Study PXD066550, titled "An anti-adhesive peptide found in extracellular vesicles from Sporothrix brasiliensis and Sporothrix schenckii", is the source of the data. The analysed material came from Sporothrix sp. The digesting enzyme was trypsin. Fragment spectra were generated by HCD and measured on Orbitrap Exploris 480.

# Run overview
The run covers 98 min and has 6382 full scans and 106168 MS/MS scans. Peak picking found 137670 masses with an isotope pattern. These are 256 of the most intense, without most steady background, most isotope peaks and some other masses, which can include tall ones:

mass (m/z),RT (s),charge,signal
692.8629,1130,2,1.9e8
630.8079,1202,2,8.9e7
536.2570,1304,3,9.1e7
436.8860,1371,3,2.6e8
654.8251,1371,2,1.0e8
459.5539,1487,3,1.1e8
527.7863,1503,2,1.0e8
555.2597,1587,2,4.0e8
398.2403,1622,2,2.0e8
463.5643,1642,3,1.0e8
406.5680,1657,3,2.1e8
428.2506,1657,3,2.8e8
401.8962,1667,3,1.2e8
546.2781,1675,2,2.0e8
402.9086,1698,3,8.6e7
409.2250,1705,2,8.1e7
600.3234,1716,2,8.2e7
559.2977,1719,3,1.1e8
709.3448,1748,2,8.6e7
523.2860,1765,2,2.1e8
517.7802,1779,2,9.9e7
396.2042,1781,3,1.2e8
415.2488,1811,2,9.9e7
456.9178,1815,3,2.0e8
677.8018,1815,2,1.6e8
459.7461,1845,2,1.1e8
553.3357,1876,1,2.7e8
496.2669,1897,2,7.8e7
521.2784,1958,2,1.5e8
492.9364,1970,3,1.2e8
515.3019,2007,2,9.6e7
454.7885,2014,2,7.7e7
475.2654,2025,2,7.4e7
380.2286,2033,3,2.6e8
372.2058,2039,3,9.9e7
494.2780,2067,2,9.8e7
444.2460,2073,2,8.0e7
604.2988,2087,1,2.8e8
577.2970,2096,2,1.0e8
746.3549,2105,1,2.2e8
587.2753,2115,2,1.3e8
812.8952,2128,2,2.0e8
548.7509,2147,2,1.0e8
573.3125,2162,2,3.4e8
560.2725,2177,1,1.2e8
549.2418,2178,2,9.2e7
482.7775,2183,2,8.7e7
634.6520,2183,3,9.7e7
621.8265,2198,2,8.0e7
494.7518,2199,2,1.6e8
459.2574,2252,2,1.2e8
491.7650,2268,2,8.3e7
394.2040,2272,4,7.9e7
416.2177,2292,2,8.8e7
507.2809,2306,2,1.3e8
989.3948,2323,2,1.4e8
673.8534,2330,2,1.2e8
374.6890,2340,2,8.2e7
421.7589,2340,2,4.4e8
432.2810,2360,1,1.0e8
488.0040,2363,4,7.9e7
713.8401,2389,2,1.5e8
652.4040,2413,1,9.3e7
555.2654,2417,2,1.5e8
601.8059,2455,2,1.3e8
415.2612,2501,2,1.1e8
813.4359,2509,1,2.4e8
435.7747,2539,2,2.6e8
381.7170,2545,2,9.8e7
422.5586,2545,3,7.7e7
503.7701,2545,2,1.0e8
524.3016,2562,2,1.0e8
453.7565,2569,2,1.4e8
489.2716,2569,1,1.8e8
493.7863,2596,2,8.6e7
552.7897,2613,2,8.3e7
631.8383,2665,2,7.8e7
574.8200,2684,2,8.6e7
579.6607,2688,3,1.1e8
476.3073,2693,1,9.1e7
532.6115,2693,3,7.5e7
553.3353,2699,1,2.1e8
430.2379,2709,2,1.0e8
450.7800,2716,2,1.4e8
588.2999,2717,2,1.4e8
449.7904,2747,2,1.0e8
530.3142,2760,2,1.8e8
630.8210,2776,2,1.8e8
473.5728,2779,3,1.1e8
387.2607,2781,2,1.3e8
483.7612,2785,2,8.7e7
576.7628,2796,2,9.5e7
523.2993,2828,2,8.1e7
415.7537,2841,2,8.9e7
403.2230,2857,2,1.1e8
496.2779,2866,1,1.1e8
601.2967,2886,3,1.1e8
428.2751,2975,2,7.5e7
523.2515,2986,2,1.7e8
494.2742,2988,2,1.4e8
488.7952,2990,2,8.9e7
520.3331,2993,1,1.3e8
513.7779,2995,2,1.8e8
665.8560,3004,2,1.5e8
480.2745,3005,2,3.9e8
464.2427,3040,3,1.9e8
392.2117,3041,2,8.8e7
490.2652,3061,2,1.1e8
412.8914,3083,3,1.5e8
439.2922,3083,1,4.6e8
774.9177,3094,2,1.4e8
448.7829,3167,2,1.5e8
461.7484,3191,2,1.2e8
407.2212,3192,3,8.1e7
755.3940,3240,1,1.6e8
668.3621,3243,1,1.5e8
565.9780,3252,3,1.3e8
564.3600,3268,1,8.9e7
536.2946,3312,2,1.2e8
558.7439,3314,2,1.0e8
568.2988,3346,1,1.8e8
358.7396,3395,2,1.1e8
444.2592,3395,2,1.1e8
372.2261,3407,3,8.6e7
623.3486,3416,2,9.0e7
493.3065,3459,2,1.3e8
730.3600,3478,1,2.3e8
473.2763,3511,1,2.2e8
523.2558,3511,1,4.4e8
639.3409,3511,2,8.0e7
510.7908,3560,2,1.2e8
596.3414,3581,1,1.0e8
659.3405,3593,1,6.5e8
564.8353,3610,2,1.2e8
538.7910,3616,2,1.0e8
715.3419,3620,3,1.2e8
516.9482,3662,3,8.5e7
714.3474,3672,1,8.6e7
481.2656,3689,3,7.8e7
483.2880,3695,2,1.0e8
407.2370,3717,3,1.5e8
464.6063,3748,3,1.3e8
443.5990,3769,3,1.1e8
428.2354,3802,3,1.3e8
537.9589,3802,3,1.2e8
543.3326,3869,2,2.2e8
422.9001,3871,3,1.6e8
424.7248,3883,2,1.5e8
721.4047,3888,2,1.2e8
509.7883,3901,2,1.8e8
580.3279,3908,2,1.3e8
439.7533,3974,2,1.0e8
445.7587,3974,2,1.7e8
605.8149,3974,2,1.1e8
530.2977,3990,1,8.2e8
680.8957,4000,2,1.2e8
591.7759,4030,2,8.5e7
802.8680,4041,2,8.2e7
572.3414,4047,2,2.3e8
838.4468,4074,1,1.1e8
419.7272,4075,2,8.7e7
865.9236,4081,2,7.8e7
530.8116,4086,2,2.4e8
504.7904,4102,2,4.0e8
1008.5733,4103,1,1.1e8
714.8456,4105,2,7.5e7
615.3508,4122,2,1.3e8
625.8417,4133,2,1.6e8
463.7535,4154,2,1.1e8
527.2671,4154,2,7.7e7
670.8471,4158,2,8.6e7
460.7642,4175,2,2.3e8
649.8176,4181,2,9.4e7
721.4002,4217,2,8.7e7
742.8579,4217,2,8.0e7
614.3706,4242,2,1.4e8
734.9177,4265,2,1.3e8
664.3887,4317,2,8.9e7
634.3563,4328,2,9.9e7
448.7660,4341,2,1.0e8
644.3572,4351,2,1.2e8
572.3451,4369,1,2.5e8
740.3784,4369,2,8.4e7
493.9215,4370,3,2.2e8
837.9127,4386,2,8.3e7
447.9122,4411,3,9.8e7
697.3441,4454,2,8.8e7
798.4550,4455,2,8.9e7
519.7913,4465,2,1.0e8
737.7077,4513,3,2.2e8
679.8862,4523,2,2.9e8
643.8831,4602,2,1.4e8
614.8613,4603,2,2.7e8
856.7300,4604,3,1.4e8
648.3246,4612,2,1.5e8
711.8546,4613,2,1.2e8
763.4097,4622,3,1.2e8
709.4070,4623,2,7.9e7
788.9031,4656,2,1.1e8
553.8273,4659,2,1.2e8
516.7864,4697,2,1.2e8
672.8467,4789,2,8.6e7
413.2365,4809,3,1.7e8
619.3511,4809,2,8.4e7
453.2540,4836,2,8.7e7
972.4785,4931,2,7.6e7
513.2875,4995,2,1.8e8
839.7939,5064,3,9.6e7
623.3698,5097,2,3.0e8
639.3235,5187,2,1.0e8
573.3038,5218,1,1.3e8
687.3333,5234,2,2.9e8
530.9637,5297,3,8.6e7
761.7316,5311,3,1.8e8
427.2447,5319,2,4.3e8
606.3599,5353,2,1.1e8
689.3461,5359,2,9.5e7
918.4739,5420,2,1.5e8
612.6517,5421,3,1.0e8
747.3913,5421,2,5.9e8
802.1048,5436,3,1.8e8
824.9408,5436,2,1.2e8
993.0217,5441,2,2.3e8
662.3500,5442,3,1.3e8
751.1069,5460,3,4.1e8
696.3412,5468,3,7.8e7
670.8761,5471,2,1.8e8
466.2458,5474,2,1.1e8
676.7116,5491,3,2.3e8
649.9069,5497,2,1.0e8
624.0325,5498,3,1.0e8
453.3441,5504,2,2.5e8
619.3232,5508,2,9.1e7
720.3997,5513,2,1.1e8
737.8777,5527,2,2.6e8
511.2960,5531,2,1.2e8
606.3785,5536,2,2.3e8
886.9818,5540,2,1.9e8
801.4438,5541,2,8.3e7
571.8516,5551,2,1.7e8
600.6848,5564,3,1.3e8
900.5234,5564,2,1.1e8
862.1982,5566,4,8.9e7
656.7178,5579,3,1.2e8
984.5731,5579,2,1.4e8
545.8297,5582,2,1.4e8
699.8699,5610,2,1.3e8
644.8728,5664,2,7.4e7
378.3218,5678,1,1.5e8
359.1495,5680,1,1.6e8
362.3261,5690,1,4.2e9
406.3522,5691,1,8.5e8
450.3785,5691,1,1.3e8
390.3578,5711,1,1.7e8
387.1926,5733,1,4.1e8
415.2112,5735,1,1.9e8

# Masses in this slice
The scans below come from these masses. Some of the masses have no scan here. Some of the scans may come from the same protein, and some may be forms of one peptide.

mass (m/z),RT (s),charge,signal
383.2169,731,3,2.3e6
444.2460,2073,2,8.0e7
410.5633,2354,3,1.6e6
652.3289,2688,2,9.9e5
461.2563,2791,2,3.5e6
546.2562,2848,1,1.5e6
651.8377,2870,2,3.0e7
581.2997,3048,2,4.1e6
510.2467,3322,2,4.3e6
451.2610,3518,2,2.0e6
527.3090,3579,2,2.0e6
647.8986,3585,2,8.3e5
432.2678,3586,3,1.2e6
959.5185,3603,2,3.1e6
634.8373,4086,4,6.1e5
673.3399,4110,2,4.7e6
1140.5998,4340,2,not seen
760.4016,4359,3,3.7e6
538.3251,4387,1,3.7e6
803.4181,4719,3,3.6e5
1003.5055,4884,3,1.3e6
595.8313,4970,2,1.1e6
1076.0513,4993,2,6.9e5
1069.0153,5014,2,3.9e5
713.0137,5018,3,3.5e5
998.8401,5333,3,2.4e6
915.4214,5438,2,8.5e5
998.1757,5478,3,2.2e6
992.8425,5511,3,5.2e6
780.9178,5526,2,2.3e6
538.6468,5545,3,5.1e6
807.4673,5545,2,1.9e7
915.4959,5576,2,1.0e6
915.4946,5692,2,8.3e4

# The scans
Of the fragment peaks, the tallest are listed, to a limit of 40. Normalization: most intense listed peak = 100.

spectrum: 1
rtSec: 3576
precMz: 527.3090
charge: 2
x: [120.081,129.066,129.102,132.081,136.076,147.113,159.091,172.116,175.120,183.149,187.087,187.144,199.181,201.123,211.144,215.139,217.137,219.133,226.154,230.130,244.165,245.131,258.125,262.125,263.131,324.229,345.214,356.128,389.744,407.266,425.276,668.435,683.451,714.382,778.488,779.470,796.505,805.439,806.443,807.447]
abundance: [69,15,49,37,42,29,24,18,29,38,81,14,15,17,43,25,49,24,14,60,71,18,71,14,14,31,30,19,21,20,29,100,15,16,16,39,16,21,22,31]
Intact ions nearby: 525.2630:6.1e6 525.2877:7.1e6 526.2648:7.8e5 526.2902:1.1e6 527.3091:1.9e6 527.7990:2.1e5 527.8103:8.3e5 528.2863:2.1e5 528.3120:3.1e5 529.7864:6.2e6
What it could be: {"AWQPILTPK": "99%"}
Peak labels: 129.102: y1-18 | 147.113: y1 | 159.091: Imm-W | 226.154: y2-18 | 230.130: a2 | 244.165: y2 | 258.125: b2 | 324.229: internal-PIL | 345.214: y3 | 389.744: y7-18^2 | 425.276: internal-PILT | 668.435: y6 | 778.488: y7-18 | 779.470: y7-17 | 796.505: y7

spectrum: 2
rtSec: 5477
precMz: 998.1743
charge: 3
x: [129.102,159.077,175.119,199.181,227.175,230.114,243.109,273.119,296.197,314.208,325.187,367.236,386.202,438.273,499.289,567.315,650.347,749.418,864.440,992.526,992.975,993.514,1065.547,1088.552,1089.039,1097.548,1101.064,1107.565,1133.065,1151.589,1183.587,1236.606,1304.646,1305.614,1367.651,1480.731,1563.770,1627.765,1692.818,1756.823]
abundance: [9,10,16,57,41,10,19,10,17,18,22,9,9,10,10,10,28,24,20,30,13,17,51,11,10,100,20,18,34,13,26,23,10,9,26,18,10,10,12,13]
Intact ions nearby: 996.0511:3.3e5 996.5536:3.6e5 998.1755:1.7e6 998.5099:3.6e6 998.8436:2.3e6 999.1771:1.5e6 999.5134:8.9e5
What it could be: {"ILSANQTAPLNIEM[Oxidation]LMDDKDVSTSLTR": "98%"}
Peak labels: 159.077: internal-SA | 175.119: y1 | 199.181: a2 | 227.175: b2 | 230.114: internal-QT | 243.109: internal-NQ | 273.119: internal-SAN | 296.197: b3-18 | 314.208: b3 | 325.187: internal-PLN | 367.236: b4-18 | 386.202: internal-LSAN | 438.273: internal-PLNI | 499.289: b5 | 567.315: internal-PLNIE | 992.526: b10-17 | 1065.547: y19-64^2 | 1088.552: y19-18^2 | 1089.039: y19-17^2 | 1097.548: y19^2 | 1101.064: y20-64^2 | 1133.065: y20^2 | 1151.589: y21-64^2 | 1183.587: y21^2 | 1236.606: y11 | 1304.646: y23^2 | 1367.651: y12 | 1480.731: y13 | 1563.770: y14-64 | 1627.765: y14 | 1692.818: y15-64 | 1756.823: y15

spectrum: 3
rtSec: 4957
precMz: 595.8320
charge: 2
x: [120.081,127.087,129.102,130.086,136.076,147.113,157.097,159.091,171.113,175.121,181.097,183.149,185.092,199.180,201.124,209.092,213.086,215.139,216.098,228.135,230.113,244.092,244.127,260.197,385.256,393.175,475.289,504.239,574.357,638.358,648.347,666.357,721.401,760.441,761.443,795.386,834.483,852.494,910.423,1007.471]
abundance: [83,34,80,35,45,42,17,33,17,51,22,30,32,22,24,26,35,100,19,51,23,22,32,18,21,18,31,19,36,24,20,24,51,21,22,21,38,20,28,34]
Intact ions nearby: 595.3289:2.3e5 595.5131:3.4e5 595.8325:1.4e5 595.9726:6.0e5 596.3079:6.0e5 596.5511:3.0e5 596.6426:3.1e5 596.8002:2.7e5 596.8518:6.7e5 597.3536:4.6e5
What it could be: {"QDILGSIAFAR": "65%", "none of these": "35%"}
Peak labels: 120.081: Imm-F | 175.121: y1 | 216.098: a2 | 244.092: b2 | 721.401: y7 | 834.483: y8

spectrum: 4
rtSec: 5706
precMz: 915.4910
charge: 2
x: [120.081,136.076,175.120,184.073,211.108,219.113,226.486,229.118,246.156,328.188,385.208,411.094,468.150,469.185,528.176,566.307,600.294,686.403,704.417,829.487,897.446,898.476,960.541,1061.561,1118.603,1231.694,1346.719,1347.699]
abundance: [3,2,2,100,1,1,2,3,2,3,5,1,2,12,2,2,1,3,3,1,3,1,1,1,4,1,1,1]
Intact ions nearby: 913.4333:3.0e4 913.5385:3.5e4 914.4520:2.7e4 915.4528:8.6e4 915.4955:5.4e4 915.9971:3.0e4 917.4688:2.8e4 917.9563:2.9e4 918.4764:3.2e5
What it could be: {"[Acetyl]-SVVGVDLGTMNTVVAVAR": "99%"}
Peak labels: 175.120: y1 | 211.108: b2-18 | 229.118: b2 | 246.156: y2 | 328.188: b3 | 385.208: b4 | 829.487: y8 | 960.541: y9 | 1061.561: y10 | 1118.603: y11 | 1231.694: y12 | 1346.719: y13

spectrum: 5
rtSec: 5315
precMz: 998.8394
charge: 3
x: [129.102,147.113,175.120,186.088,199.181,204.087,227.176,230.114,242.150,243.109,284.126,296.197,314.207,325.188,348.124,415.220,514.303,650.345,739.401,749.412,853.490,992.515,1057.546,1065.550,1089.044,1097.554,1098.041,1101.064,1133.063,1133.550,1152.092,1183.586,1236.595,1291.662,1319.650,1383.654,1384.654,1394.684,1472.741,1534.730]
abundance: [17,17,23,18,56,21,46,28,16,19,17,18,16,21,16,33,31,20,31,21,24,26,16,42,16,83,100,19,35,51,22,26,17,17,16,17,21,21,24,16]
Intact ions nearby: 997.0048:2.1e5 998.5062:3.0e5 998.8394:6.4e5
What it could be: {"ILSANQTAPLNIEMLM[Oxidation]DDKDVSTSLTR at M+2": "70%", "ILSANQTAPLNIEM[Oxidation]LMDDKDVSTSLTR at M+2": "15%", "none of these": "15%"}
The doubt is over which residue is modified.
Peak labels, assuming the first: 175.120: y1 | 199.181: a2 | 227.176: b2 | 296.197: b3-18 | 314.207: b3 | 325.188: internal-PLN | 1065.550: y19-64^2 | 1089.044: y19-17^2 | 1097.554: y19^2 | 1101.064: y20-64^2 | 1133.063: y20^2 | 1183.586: y21^2 | 1236.595: y11 | 1319.650: y12-64 | 1383.654: y12 | 1384.654: y12 iso1

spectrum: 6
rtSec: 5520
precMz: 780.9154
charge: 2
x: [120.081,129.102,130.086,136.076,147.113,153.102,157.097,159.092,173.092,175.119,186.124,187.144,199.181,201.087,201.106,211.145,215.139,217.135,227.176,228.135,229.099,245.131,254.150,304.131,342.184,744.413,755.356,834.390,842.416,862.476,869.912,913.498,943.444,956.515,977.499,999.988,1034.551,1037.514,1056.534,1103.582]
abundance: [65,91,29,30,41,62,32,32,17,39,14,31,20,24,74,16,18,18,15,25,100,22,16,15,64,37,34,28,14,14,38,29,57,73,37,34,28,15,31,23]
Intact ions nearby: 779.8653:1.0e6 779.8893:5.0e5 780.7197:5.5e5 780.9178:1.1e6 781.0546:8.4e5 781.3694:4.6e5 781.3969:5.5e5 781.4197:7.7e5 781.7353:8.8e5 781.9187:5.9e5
What it could be: {"EAINVEQAFEVIAK": "60%", "none of these": "40%"}
Peak labels: 120.081: Imm-F | 129.102: y1-18 | 130.086: y1-17 | 147.113: y1 | 173.092: a2 | 201.087: b2 | 1034.551: y9

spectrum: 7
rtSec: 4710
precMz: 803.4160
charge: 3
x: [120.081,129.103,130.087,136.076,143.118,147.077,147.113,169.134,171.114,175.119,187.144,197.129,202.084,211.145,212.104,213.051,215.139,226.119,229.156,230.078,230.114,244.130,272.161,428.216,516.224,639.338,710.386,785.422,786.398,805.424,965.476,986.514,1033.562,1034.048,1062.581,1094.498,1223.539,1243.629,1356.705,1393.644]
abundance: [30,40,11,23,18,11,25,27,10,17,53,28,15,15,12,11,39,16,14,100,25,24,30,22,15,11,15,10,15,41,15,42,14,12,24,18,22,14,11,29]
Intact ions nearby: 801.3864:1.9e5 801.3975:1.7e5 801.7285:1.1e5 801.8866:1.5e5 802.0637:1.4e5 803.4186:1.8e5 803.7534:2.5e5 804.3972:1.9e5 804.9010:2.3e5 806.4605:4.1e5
What it could be: {"DNLPVVSAANALEQPAVEDAKEK": "90%"}
Peak labels: 129.103: y1-18 | 130.087: y1-17 | 147.113: y1 | 202.084: a2 | 212.104: internal-SAA-18 | 213.051: b2-17 | 230.078: b2 | 230.114: internal-SAA | 428.216: internal-NALE | 986.514: y9 | 1033.562: y20^2 | 1243.629: y11 | 1356.705: y12

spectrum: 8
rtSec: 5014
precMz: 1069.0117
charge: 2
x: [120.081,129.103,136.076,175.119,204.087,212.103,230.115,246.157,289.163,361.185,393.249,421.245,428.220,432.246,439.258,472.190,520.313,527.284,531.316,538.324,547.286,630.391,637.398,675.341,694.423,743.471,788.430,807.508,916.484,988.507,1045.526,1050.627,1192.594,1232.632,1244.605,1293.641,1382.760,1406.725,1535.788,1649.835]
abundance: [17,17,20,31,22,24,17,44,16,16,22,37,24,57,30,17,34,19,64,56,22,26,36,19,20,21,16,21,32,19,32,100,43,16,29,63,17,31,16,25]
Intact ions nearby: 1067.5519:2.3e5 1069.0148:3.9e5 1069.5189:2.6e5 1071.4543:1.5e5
What it could be: {"TGTPMNELTFEQLQSVDAR": "90%"}
Peak labels: 120.081: Imm-F | 175.119: y1 | 246.157: y2 | 361.185: y3 | 472.190: internal-PMNE | 547.286: y5 | 675.341: y6 | 788.430: y7 | 916.484: y8 | 1045.526: y9 | 1192.594: y10 | 1293.641: y11 | 1406.725: y12 | 1535.788: y13

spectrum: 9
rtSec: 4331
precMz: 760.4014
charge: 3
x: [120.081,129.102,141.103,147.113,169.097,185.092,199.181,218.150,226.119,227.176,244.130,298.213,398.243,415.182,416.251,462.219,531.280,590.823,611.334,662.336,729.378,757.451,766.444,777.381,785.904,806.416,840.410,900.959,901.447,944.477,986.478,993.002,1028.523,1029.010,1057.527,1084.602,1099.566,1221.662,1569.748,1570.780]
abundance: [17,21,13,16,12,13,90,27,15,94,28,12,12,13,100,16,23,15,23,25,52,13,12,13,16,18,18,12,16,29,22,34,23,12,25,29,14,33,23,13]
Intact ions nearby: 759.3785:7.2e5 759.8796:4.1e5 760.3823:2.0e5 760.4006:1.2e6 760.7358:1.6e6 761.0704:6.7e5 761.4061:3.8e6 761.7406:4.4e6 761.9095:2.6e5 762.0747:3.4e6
What it could be: {"KDNLPVVSAANALEQPAVEDAK": "90%"}
Peak labels: 129.102: y1-18 | 147.113: y1 | 218.150: y2 | 226.119: b2-18 | 244.130: b2 | 415.182: internal-AVED | 462.219: y4 | 590.823: b12^2 | 729.378: y7 | 766.444: b7 | 840.410: y8-17 | 986.478: y9 | 1099.566: y10

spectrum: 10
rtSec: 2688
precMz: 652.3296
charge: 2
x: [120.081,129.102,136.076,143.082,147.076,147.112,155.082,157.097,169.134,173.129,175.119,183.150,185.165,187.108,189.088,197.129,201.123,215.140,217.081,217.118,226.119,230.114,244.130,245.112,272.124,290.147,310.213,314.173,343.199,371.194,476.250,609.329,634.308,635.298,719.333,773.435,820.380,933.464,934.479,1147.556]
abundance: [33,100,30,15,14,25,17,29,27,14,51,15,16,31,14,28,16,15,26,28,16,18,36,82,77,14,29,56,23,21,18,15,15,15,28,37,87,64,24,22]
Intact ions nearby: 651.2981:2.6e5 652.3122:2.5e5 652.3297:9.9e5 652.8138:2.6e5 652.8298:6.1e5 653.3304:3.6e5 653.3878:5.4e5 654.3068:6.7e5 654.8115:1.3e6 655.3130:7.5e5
What it could be: {"GVDVITNEVSN[Deamidated]R": "98%"}
Peak labels: 129.102: a2 | 157.097: b2 | 175.119: y1 | 187.108: internal-VS | 197.129: internal-IT-18 | 215.140: internal-IT | 244.130: a3 | 272.124: b3 | 290.147: y2 | 314.173: internal-VDV | 343.199: a4 | 371.194: b4 | 476.250: y4 | 719.333: y6 | 820.380: y7 | 933.464: y8 | 1147.556: y10

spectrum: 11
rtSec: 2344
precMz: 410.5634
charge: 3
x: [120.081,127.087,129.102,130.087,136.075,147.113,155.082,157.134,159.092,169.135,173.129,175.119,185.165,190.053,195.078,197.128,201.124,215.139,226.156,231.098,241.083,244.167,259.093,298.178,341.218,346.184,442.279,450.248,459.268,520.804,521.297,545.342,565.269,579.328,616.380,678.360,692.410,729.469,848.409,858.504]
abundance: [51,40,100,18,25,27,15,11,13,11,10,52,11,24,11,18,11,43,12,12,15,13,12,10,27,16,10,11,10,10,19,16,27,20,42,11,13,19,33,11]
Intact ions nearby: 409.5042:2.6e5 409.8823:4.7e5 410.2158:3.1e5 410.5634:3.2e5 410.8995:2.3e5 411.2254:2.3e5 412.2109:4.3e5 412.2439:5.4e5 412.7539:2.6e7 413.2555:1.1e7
What it could be: {"IEEEIAEIKR": "99%"}
Peak labels: 175.119: y1 | 215.139: a2 | 545.342: y4 | 616.380: y5 | 729.469: y6 | 858.504: y7

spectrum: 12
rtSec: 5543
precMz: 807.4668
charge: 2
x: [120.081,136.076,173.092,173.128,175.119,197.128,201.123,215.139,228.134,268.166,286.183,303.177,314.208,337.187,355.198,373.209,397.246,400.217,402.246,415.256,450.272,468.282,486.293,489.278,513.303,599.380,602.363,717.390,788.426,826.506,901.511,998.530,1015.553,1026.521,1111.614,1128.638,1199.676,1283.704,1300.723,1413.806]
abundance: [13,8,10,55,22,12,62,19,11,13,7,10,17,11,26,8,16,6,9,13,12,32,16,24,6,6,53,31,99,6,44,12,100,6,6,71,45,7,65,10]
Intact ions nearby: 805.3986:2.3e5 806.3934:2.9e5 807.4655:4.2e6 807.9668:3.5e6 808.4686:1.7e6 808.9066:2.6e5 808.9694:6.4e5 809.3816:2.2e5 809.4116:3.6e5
What it could be: {"SLITALDIANISVQR": "99%"}
Peak labels: 173.092: internal-TA | 173.128: a2 | 175.119: y1 | 197.128: internal-IT-18 | 201.123: b2 | 215.139: internal-IT | 228.134: internal-NI | 303.177: y2 | 314.208: b3 | 397.246: b4-18 | 402.246: y3 | 415.256: b4 | 468.282: b5-18 | 486.293: b5 | 489.278: y4 | 599.380: b6 | 602.363: y5 | 998.530: y9-17 | 1015.553: y9 | 1111.614: y10-17 | 1128.638: y10 | 1199.676: y11 | 1283.704: y12-17 | 1300.723: y12 | 1413.806: y13

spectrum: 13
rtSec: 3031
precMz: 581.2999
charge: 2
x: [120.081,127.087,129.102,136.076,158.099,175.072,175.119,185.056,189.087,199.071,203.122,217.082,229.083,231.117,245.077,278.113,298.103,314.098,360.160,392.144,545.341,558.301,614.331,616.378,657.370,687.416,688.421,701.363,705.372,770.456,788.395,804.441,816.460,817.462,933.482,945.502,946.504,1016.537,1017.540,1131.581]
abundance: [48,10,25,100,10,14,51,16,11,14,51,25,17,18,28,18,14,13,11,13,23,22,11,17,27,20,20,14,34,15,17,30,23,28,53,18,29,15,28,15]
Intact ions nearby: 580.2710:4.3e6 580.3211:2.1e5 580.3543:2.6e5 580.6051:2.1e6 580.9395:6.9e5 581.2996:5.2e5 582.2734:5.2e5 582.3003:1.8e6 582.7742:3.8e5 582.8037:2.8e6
What it could be: {"DEFLVQASPR": "99%"}
Peak labels: 120.081: Imm-F | 175.119: y1 | 217.082: a2 | 245.077: b2 | 392.144: b3 | 558.301: y5 | 657.370: y6 | 770.456: y7

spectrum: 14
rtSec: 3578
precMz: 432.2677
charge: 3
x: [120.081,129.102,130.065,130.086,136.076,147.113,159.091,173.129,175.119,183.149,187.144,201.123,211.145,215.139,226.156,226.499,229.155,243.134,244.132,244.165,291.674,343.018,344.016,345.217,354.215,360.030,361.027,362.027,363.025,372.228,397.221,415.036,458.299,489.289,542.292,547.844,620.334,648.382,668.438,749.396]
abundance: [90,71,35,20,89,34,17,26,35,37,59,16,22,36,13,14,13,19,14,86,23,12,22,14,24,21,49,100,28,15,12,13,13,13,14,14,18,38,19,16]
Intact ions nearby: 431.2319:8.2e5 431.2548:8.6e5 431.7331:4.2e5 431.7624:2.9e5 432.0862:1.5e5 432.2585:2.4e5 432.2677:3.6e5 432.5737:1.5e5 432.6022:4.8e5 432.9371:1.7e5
Against scan 1, this peptide measures about 241.18 Da heavier. Shared peaks include scan 1's y1, y2, y3 and y6.
What it could be: {"LKAWQPILTPK": "99%"}
Peak labels: 129.102: y1-18 | 130.086: y1-17 | 147.113: y1 | 159.091: Imm-W | 226.156: y2-18 | 244.165: y2 | 345.217: y3 | 458.299: y4 | 668.438: y6

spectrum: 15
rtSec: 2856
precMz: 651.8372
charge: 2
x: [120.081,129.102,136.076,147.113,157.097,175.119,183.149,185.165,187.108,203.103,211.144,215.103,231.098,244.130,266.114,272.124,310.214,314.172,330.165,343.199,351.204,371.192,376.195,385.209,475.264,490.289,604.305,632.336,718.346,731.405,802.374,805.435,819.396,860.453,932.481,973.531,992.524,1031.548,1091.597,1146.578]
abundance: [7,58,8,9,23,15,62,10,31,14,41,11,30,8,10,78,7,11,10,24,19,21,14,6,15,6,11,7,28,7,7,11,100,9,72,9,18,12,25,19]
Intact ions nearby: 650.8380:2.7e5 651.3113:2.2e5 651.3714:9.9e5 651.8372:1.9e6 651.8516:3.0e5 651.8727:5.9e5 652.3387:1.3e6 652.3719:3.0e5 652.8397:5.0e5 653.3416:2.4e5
Against scan 10, the neutral mass is about 0.98 Da lighter. Shared peaks include scan 10's b2, b3, b4 and y1. Moved by the same mass: that scan's y4 to 475.264, y6 to 718.346, y7 to 819.396, y8 to 932.481, y10 to 1146.578.
What it could be: {"GVDVITNEVSNR": "99%"}
Peak labels: 129.102: a2 | 157.097: b2 | 175.119: y1 | 187.108: internal-VS | 215.103: internal-VD | 244.130: a3 | 272.124: b3 | 314.172: internal-VDV | 343.199: a4 | 371.192: b4 | 376.195: y3 | 475.264: y4 | 604.305: y5 | 718.346: y6 | 802.374: y7-17 | 819.396: y7 | 932.481: y8 | 1031.548: y9 | 1146.578: y10

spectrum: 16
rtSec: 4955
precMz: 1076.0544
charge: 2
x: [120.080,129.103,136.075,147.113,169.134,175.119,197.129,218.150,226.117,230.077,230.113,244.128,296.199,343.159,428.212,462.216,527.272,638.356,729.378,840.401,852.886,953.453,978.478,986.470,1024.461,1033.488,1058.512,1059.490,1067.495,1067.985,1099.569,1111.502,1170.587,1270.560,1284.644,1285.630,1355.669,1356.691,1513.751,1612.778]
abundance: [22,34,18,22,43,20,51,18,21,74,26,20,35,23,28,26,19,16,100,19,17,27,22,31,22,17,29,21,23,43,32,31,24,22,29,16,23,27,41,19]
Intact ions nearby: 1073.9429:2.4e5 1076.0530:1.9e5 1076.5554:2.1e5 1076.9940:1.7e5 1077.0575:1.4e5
Compared with scan 9, the neutral mass is about 128.09 Da lighter. Shared peaks include that scan's y1, y2, y4, y7, y9 and y10. Moved by the same mass: that scan's b7 to 638.356 (b6 here).
What it could be: {"DNLPVVSAANALEQPAVEDAK": "99%"}
Peak labels: 129.103: y1-18 | 147.113: y1 | 169.134: internal-PV-28 | 197.129: internal-PV | 218.150: y2 | 226.117: internal-QP | 230.077: b2 | 230.113: internal-SAA | 296.199: internal-PVV | 343.159: b3 | 428.212: internal-NALE | 462.216: y4 | 638.356: b6 | 729.378: y7 | 840.401: y8-17 | 986.470: y9 | 1099.569: y10 | 1170.587: y11 | 1284.644: y12 | 1355.669: y13 | 1513.751: y15

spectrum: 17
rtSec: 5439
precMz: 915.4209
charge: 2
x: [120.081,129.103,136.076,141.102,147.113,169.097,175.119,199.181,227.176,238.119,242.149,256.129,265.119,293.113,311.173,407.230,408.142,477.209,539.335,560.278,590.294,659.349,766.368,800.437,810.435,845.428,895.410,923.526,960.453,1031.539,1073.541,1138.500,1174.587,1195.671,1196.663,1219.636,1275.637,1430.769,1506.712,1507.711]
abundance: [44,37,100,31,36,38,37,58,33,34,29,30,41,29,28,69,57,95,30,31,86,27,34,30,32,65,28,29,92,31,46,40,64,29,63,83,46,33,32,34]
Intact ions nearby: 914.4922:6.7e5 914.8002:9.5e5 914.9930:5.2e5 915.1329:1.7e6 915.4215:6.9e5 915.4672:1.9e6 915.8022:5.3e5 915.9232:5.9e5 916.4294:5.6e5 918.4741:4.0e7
What it could be: {"YEDFTTIDWVQDAAR": "99%"}
Peak labels: 120.081: Imm-F | 136.076: Imm-Y | 175.119: y1 | 265.119: a2 | 293.113: b2 | 408.142: b3 | 560.278: y5 | 659.349: y6 | 845.428: y7 | 960.453: y8 | 1073.541: y9 | 1174.587: y10 | 1275.637: y11

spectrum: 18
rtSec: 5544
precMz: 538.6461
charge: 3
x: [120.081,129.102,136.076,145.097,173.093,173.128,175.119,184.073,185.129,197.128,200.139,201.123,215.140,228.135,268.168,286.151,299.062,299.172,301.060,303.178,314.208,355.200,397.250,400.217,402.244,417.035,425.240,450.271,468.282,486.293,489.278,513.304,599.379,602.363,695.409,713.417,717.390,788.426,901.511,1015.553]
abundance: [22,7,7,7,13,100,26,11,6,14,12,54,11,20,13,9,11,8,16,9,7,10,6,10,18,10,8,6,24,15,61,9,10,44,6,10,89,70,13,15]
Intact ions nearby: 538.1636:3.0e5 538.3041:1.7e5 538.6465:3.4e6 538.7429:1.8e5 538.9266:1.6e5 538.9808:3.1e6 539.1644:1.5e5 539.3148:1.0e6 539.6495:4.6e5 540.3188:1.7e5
Same neutral mass as scan 12, in a different charge state and at about the same time. Recurring here: scan 12's b5, b6, y1, y2, y3, y4, y5 and y9.
What it could be: {"SLITALDIANISVQR": "99%"}
Peak labels: 145.097: internal-TA-28 | 173.093: internal-TA | 173.128: a2 | 175.119: y1 | 185.129: internal-AL | 197.128: internal-IT-18 | 200.139: internal-NI-28 | 201.123: b2 | 215.140: internal-IT | 228.135: internal-NI | 286.151: y2-17 | 299.172: internal-IAN | 303.178: y2 | 314.208: b3 | 402.244: y3 | 468.282: b5-18 | 486.293: b5 | 489.278: y4 | 599.379: b6 | 602.363: y5 | 1015.553: y9

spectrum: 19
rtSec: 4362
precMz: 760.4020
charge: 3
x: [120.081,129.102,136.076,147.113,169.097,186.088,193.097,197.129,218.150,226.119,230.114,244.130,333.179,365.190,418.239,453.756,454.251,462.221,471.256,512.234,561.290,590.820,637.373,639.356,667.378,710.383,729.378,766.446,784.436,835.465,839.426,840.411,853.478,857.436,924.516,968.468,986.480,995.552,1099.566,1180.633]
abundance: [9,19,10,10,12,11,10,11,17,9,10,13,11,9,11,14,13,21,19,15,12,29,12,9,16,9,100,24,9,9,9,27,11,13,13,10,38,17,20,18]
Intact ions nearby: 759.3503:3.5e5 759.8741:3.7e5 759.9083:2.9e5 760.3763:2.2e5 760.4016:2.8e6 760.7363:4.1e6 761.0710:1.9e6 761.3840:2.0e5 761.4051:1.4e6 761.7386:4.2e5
Same precursor as scan 9. Shared peaks include that scan's b7, b12^2, y1, y2, y4, y7, y9 and y10.
What it could be: {"KDNLPVVSAANALEQPAVEDAK": "99%"}
Peak labels: 129.102: y1-18 | 147.113: y1 | 169.097: internal-PA | 186.088: internal-AN | 197.129: internal-PV | 218.150: y2 | 226.119: b2-18 | 230.114: internal-SAA | 244.130: b2 | 333.179: y3 | 365.190: y7^2 | 418.239: b8-18^2 | 453.756: b9-18^2 | 454.251: b9-17^2 | 462.221: y4 | 471.256: b4 | 512.234: internal-PAVED | 561.290: y5 | 590.820: b12^2 | 667.378: b6 | 729.378: y7 | 766.446: b7 | 835.465: b8-18 | 839.426: y8-18 | 840.411: y8-17 | 853.478: b8 | 857.436: y8 | 924.516: b9 | 968.468: y9-18 | 986.480: y9 | 995.552: b10 | 1099.566: y10 | 1180.633: b12

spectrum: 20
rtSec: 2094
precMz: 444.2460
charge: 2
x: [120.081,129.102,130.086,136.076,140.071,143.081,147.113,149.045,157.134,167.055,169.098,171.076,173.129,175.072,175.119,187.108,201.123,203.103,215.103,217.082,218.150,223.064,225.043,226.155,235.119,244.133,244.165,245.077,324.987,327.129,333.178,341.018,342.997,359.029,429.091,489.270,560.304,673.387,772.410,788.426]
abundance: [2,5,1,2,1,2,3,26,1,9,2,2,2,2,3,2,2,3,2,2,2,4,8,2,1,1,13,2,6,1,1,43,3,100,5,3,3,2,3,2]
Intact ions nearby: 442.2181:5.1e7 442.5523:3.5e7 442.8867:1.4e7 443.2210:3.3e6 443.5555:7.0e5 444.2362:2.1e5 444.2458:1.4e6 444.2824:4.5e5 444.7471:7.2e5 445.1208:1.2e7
What it could be: no confident match

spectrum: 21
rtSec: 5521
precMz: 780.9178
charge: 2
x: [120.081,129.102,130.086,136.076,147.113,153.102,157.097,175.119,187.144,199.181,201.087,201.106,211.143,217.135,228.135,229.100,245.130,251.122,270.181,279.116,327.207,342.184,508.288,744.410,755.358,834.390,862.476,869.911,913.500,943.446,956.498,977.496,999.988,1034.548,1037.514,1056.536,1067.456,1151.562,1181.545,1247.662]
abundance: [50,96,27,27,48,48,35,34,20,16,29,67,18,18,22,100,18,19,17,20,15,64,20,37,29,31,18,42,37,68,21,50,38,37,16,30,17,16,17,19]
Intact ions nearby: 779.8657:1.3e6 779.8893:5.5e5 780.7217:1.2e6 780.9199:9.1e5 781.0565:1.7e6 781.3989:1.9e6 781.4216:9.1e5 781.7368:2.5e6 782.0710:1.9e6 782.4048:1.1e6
What it could be: {"EAINVEQAFEVIAK": "90%"}
Peak labels: 120.081: Imm-F | 129.102: y1-18 | 130.086: y1-17 | 147.113: y1 | 201.087: b2 | 1034.548: y9 | 1247.662: y11

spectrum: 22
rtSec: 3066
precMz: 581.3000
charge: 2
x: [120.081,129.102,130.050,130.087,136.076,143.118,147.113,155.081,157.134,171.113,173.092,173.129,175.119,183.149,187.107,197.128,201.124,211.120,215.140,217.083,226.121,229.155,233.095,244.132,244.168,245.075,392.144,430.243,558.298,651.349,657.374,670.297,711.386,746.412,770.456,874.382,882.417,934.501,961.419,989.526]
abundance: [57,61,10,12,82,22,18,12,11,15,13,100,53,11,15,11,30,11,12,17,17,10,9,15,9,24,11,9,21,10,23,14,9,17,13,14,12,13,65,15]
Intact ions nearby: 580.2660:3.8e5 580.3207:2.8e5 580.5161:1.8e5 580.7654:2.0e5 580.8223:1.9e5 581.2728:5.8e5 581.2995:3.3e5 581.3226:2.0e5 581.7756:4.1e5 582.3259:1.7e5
The same precursor as scan 13. Shared peaks include that scan's b2, b3, y1, y5, y6 and y7.
What it could be: {"DEFLVQASPR": "99%"}
Peak labels: 120.081: Imm-F | 175.119: y1 | 217.083: a2 | 245.075: b2 | 392.144: b3 | 430.243: y4 | 558.298: y5 | 657.374: y6 | 770.456: y7

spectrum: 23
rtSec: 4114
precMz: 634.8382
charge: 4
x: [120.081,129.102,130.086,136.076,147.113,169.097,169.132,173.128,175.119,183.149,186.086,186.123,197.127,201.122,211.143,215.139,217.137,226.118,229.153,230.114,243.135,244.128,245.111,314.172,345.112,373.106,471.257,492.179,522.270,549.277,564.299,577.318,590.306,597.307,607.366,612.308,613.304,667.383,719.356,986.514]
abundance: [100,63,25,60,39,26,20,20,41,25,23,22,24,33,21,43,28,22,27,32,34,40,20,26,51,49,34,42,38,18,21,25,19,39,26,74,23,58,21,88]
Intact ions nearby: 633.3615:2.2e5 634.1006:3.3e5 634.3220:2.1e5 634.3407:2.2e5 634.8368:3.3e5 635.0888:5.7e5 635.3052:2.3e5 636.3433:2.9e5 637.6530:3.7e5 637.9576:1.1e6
Compared with scan 19, the neutral mass is about 257.14 Da heavier. The peaks in common include scan 19's b2, b4, b6 and y1. Moved by the same mass: that scan's y3 to 590.306 (y5 here), y4 to 719.356 (y6 here), y7 to 986.514 (y9 here).
What it could be: {"KDNLPVVSAANALEQPAVEDAKEK": "90%"}
Peak labels: 129.102: y1-18 | 130.086: y1-17 | 147.113: y1 | 226.118: b2-18 | 230.114: internal-SAA | 244.128: b2 | 314.172: internal-ALE | 471.257: b4 | 549.277: y10-17^2 | 590.306: y5 | 613.304: y11-18^2 | 667.383: b6 | 719.356: y6 | 986.514: y9

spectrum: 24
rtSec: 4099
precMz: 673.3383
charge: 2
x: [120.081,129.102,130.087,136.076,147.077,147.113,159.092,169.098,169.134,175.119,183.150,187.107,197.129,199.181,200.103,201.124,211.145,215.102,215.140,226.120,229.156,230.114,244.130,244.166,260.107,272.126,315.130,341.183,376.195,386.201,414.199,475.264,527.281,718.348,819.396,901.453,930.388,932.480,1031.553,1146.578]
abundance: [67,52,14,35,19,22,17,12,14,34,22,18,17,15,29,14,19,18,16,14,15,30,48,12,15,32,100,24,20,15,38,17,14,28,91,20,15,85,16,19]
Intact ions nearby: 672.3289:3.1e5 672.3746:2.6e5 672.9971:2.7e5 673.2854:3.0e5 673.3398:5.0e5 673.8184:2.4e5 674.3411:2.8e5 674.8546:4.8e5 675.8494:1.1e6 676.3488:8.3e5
Compared with scan 15, this peptide measures about 43.00 Da heavier. The peaks in common include that scan's y1, y3, y4, y6, y7, y8, y9 and y10. Moved by the same mass: scan 15's b2 to 200.103, b3 to 315.130, b4 to 414.199.
What it could be: {"[Carbamyl]-GVDVITNEVSNR": "85%", "none of these": "15%"}
Peak labels: 169.098: internal-VS-18 | 175.119: y1 | 187.107: internal-VS | 197.129: internal-IT-18 | 200.103: b2 | 215.102: internal-VD | 215.140: internal-IT | 315.130: b3 | 376.195: y3 | 386.201: a4 | 414.199: b4 | 475.264: y4 | 527.281: b5 | 718.348: y6 | 819.396: y7 | 932.480: y8 | 1031.553: y9 | 1146.578: y10

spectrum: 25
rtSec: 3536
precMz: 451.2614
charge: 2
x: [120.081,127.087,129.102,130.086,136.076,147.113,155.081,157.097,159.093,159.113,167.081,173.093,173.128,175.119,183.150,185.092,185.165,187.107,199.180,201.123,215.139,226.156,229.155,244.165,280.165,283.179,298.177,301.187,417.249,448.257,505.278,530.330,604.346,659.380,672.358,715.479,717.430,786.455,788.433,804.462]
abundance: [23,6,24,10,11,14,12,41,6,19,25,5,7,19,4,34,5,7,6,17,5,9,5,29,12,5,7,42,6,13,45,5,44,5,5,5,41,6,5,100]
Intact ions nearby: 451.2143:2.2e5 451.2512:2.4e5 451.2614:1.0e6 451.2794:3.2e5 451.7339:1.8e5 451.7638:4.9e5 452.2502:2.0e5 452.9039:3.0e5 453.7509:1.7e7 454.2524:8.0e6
What it could be: {"PSLVGFGPK": "99%"}
Peak labels: 120.081: Imm-F | 127.087: internal-GP-28 | 129.102: y1-18 | 130.086: y1-17 | 147.113: y1 | 155.081: internal-GP | 157.097: a2 | 167.081: b2-18 | 173.128: internal-SL-28 | 185.092: b2 | 201.123: internal-SL | 226.156: y2-18 | 244.165: y2 | 280.165: b3-18 | 283.179: y3-18 | 298.177: b3 | 301.187: y3 | 417.249: internal-LVGF | 448.257: y4 | 505.278: y5 | 604.346: y6 | 717.430: y7 | 786.455: y8-18 | 804.462: y8

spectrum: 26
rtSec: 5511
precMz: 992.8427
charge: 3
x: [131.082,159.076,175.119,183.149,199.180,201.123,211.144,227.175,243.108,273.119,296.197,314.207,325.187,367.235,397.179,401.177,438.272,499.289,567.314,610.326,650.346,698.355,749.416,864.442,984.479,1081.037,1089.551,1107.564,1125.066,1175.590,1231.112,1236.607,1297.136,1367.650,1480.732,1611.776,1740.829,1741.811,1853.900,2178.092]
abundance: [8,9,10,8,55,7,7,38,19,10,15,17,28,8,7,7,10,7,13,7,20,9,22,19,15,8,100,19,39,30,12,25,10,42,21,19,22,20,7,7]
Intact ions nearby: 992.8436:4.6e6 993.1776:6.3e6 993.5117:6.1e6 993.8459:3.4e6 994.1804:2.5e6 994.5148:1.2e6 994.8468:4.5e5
Relative to scan 2, this peptide measures about 15.99 Da lighter. Recurring here: that scan's b2, b3, b5, y1, y11, y12 and y13. Shifted by that mass, divided by the ion's charge: that scan's y14 to 1611.776, y15 to 1740.829, y19^2 to 1089.551, y20^2 to 1125.066, y21^2 to 1175.590.
What it could be: {"ILSANQTAPLNIEMLMDDKDVSTSLTR": "99%"}
Peak labels: 131.082: internal-SA-28 | 159.076: internal-SA | 175.119: y1 | 183.149: internal-PL-28 | 199.180: a2 | 201.123: internal-LS | 211.144: internal-PL | 227.175: b2 | 243.108: internal-NQ | 273.119: internal-SAN | 296.197: b3-18 | 314.207: b3 | 325.187: internal-PLN | 367.235: b4-18 | 401.177: internal-SANQ | 438.272: internal-PLNI | 499.289: b5 | 567.314: internal-PLNIE | 610.326: b6-17 | 698.355: internal-PLNIEM | 984.479: y17^2 | 1081.037: y19-17^2 | 1089.551: y19^2 | 1125.066: y20^2 | 1175.590: y21^2 | 1231.112: y22-17^2 | 1236.607: y11 | 1367.650: y12 | 1480.732: y13 | 1611.776: y14 | 1740.829: y15 | 1853.900: y16 | 2178.092: y19

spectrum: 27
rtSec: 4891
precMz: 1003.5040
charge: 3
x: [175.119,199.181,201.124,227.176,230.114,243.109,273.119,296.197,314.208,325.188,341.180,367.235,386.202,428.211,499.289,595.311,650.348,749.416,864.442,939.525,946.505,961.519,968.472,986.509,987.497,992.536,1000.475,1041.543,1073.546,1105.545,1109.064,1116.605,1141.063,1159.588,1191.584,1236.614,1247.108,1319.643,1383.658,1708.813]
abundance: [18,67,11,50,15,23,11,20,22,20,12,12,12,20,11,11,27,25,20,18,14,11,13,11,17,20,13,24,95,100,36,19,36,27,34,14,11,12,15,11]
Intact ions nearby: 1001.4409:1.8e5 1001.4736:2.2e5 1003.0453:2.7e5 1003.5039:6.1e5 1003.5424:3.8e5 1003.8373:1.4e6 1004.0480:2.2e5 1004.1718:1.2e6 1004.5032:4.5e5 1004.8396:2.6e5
Relative to scan 2, the neutral mass is about 15.99 Da heavier. The peaks in common include scan 2's b2, b3, b5, y1 and y11. Shifted by that mass, divided by the ion's charge: scan 2's y12 to 1383.658, y19^2 to 1105.545, y20^2 to 1141.063, y21^2 to 1191.584.
What it could be: {"ILSANQTAPLNIEM[Oxidation]LM[Oxidation]DDKDVSTSLTR": "90%"}
Peak labels: 175.119: y1 | 199.181: a2 | 201.124: internal-LS | 227.176: b2 | 230.114: internal-QT | 243.109: internal-NQ | 273.119: internal-SAN | 296.197: b3-18 | 314.208: b3 | 325.188: internal-PLN | 367.235: b4-18 | 386.202: internal-LSAN | 499.289: b5 | 968.472: y17-64^2 | 992.536: b10-17 | 1000.475: y17^2 | 1073.546: y19-64^2 | 1105.545: y19^2 | 1109.064: y20-64^2 | 1141.063: y20^2 | 1159.588: y21-64^2 | 1191.584: y21^2 | 1236.614: y11 | 1247.108: y22-17^2 | 1319.643: y12-64 | 1383.658: y12 | 1708.813: y15-64

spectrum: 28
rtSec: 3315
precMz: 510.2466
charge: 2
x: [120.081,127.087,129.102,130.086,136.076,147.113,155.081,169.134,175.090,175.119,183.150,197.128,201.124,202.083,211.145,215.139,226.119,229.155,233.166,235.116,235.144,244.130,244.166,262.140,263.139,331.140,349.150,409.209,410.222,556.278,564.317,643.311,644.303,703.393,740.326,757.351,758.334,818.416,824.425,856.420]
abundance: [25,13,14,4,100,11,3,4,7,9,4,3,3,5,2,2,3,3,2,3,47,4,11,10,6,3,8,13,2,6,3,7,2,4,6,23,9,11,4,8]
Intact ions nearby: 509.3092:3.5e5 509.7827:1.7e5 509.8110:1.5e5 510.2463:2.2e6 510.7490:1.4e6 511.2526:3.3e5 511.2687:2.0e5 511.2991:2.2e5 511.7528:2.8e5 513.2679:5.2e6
What it could be: {"YVNSFFDK": "99%"}
Peak labels: 120.081: Imm-F | 129.102: y1-18 | 130.086: y1-17 | 136.076: Imm-Y | 147.113: y1 | 202.083: internal-NS | 235.144: a2 | 244.130: y2-18 | 262.140: y2 | 263.139: b2 | 331.140: internal-NSF-18 | 349.150: internal-NSF | 409.209: y3 | 556.278: y4 | 643.311: y5 | 757.351: y6 | 856.420: y7

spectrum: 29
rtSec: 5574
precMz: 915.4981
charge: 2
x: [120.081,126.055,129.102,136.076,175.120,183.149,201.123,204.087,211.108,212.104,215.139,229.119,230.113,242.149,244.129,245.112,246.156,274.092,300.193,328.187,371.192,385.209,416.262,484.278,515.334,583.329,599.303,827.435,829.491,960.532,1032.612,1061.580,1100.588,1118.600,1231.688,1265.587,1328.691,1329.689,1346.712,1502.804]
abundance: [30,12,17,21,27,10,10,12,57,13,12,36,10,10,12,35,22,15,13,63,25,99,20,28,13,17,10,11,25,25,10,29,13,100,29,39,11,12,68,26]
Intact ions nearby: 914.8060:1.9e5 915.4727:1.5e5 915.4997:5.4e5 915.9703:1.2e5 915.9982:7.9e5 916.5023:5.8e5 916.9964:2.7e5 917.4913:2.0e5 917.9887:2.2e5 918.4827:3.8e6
The same precursor as scan 4, but 2 min earlier. Shared peaks include that scan's y1, y2, y8, y9, y10, y11, y12 and y13.
What it could be: {"[Acetyl]-SVVGVDLGTMNTVVAVAR": "99%"}
Peak labels: 175.120: y1 | 201.123: a2 | 211.108: b2-18 | 229.119: b2 | 242.149: internal-AVA | 246.156: y2 | 300.193: a3 | 328.187: b3 | 371.192: internal-VGVD | 385.209: b4 | 416.262: y4 | 484.278: b5 | 515.334: y5 | 599.303: b6 | 829.491: y8 | 960.532: y9 | 1061.580: y10 | 1100.588: y11-18 | 1118.600: y11 | 1231.688: y12 | 1328.691: y13-18 | 1329.689: y13-17 | 1346.712: y13 | 1502.804: y15

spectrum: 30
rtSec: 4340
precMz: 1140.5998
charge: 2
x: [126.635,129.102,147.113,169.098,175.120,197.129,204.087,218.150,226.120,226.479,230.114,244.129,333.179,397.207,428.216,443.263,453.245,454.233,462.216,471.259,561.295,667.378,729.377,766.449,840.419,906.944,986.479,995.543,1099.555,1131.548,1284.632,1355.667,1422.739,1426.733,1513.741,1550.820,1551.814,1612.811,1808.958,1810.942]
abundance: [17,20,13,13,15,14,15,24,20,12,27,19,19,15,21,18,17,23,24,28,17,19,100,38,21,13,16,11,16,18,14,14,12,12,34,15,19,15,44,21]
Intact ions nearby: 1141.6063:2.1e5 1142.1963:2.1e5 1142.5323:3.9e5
What it could be: {"KDNLPVVSAANALEQPAVEDAK at M+1": "99%"}
Peak labels: 129.102: y1-18 | 147.113: y1 | 169.098: internal-PA | 197.129: internal-PV | 218.150: y2 | 226.120: b2-18 | 230.114: internal-SAA | 244.129: b2 | 333.179: y3 | 397.207: internal-PAVE | 428.216: internal-NALE | 443.263: a4 | 453.245: b4-18 | 454.233: b4-17 | 462.216: y4 | 471.259: b4 | 561.295: y5 | 667.378: b6 | 729.377: y7 | 766.449: b7 | 840.419: y8-17 | 986.479: y9 | 995.543: b10 | 1099.555: y10 | 1284.632: y12 | 1355.667: y13 | 1422.739: b14 | 1426.733: y14 | 1513.741: y15 | 1550.820: b15 | 1551.814: b15 iso1 | 1612.811: y16 | 1808.958: y18

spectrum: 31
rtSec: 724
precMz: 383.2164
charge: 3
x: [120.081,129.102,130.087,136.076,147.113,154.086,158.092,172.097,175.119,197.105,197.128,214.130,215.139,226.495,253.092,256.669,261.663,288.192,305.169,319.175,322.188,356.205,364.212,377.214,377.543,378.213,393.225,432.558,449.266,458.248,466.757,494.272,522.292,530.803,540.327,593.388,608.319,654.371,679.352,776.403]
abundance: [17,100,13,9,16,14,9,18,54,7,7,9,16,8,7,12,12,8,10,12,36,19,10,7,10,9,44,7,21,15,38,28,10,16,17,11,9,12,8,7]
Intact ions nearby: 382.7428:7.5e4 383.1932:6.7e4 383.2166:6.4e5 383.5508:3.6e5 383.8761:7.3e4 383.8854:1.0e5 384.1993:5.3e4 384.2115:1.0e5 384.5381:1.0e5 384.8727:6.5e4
What it could be: {"SKRPANTAFR": "99%"}
Peak labels: 120.081: Imm-F | 158.092: y1-17 | 175.119: y1 | 261.663: b5-18^2 | 319.175: b6-17^2 | 322.188: y2 | 377.214: precursor-18^3 | 377.543: precursor-17^3 | 378.213: b7^2 | 393.225: y3 | 458.248: y8-17^2 | 466.757: y8^2 | 494.272: y4 | 522.292: y9-17^2 | 530.803: y9^2 | 540.327: b5 | 608.319: y5 | 654.371: b6 | 679.352: y6 | 776.403: y7

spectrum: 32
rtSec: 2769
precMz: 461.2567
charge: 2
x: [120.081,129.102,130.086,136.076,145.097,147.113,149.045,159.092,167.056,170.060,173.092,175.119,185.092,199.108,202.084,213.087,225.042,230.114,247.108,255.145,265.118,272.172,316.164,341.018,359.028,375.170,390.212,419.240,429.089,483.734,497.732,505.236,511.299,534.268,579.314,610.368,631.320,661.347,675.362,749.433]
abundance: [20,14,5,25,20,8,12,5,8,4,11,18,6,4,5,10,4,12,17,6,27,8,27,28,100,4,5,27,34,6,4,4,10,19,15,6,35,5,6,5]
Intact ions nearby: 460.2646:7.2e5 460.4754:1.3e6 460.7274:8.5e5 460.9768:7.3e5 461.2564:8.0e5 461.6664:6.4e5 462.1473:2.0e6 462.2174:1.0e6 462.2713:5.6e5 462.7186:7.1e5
What it could be: {"TAGLPTFSK": "98%"}
Peak labels: 120.081: Imm-F | 129.102: y1-18 | 130.086: y1-17 | 145.097: a2 | 147.113: y1 | 173.092: b2 | 230.114: b3 | 579.314: y5

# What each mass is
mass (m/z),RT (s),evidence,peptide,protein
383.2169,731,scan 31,SKRPANTAFR,LEM3
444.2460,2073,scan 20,no label,-
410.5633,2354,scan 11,IEEEIAEIKR,GEF1
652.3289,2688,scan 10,GVDVITNEVSN[Deamidated]R,SSE1
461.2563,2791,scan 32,TAGLPTFSK,LEM3
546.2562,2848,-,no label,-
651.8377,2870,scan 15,GVDVITNEVSNR,SSE1
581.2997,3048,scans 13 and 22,DEFLVQASPR,GTP14
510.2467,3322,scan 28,YVNSFFDK,LEM3
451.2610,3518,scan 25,PSLVGFGPK,SSE1
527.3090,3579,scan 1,AWQPILTPK,LEM3
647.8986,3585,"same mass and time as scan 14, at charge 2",LKAWQPILTPK,LEM3
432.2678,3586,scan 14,LKAWQPILTPK,LEM3
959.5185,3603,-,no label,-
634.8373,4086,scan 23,KDNLPVVSAANALEQPAVEDAKEK,a variant or close relative of SSE1
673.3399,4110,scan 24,[Carbamyl]-GVDVITNEVSNR,SSE1
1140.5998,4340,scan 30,KDNLPVVSAANALEQPAVEDAK at M+1,a variant or close relative of SSE1
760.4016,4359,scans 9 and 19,KDNLPVVSAANALEQPAVEDAK,a variant or close relative of SSE1
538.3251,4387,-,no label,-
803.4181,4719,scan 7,DNLPVVSAANALEQPAVEDAKEK,a variant or close relative of SSE1
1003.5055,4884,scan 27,ILSANQTAPLNIEM[Oxidation]LM[Oxidation]DDKDVSTSLTR,a variant or close relative of SSE1
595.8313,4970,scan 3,QDILGSIAFAR (uncertain),"ARG4, if the peptide is right"
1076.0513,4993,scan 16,DNLPVVSAANALEQPAVEDAK,a variant or close relative of SSE1
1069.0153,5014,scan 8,TGTPMNELTFEQLQSVDAR,ARG4
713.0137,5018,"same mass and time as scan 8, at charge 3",TGTPMNELTFEQLQSVDAR,ARG4
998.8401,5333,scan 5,ILSANQTAPLNIEMLM[Oxidation]DDKDVSTSLTR at M+2 (site uncertain),a variant or close relative of SSE1
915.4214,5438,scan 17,YEDFTTIDWVQDAAR,GEF1
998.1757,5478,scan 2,ILSANQTAPLNIEM[Oxidation]LMDDKDVSTSLTR,a variant or close relative of SSE1
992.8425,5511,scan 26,ILSANQTAPLNIEMLMDDKDVSTSLTR,a variant or close relative of SSE1
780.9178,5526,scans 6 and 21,EAINVEQAFEVIAK,GTP14
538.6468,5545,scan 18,SLITALDIANISVQR,a variant or close relative of SSE1
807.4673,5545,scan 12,SLITALDIANISVQR,a variant or close relative of SSE1
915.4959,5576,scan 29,[Acetyl]-SVVGVDLGTMNTVVAVAR,SSE1
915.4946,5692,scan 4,[Acetyl]-SVVGVDLGTMNTVVAVAR,SSE1

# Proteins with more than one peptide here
- Scans 1, 14, 28, 31 and 32: 5 peptides of Alkylphosphocholine resistance protein lem3 (LEM3, A0ABP0E0K4, Sporothrix epigloea). These scans cover residues 31-40, 44-54, 176-183 and 309-317 of its 436 residues.
- Scans 2, 4, 5, 7, 9, 10, 12, 15, 16, 18, 19, 23, 24, 25, 26, 27, 29 and 30: 9 peptides of Adenyl-nucleotide exchange factor sse1 (SSE1, A0ABP0B896, Sporothrix eucalyptigena) or of its close relatives.
- Scans 11 and 17: 2 peptides of Chloride channel protein (GEF1, A0ABP0CGA8, Sporothrix eucalyptigena). These scans cover residues 62-86 of its 898 residues.
- Scans 13, 21 and 22: 2 peptides of Ypt/Rab-type GTPase Rab7 (GTP14, A0ABP0DZM0, Sporothrix epigloea). These scans cover residues 104-113 and 159-172 of its 204 residues. Scan 6 may belong here too.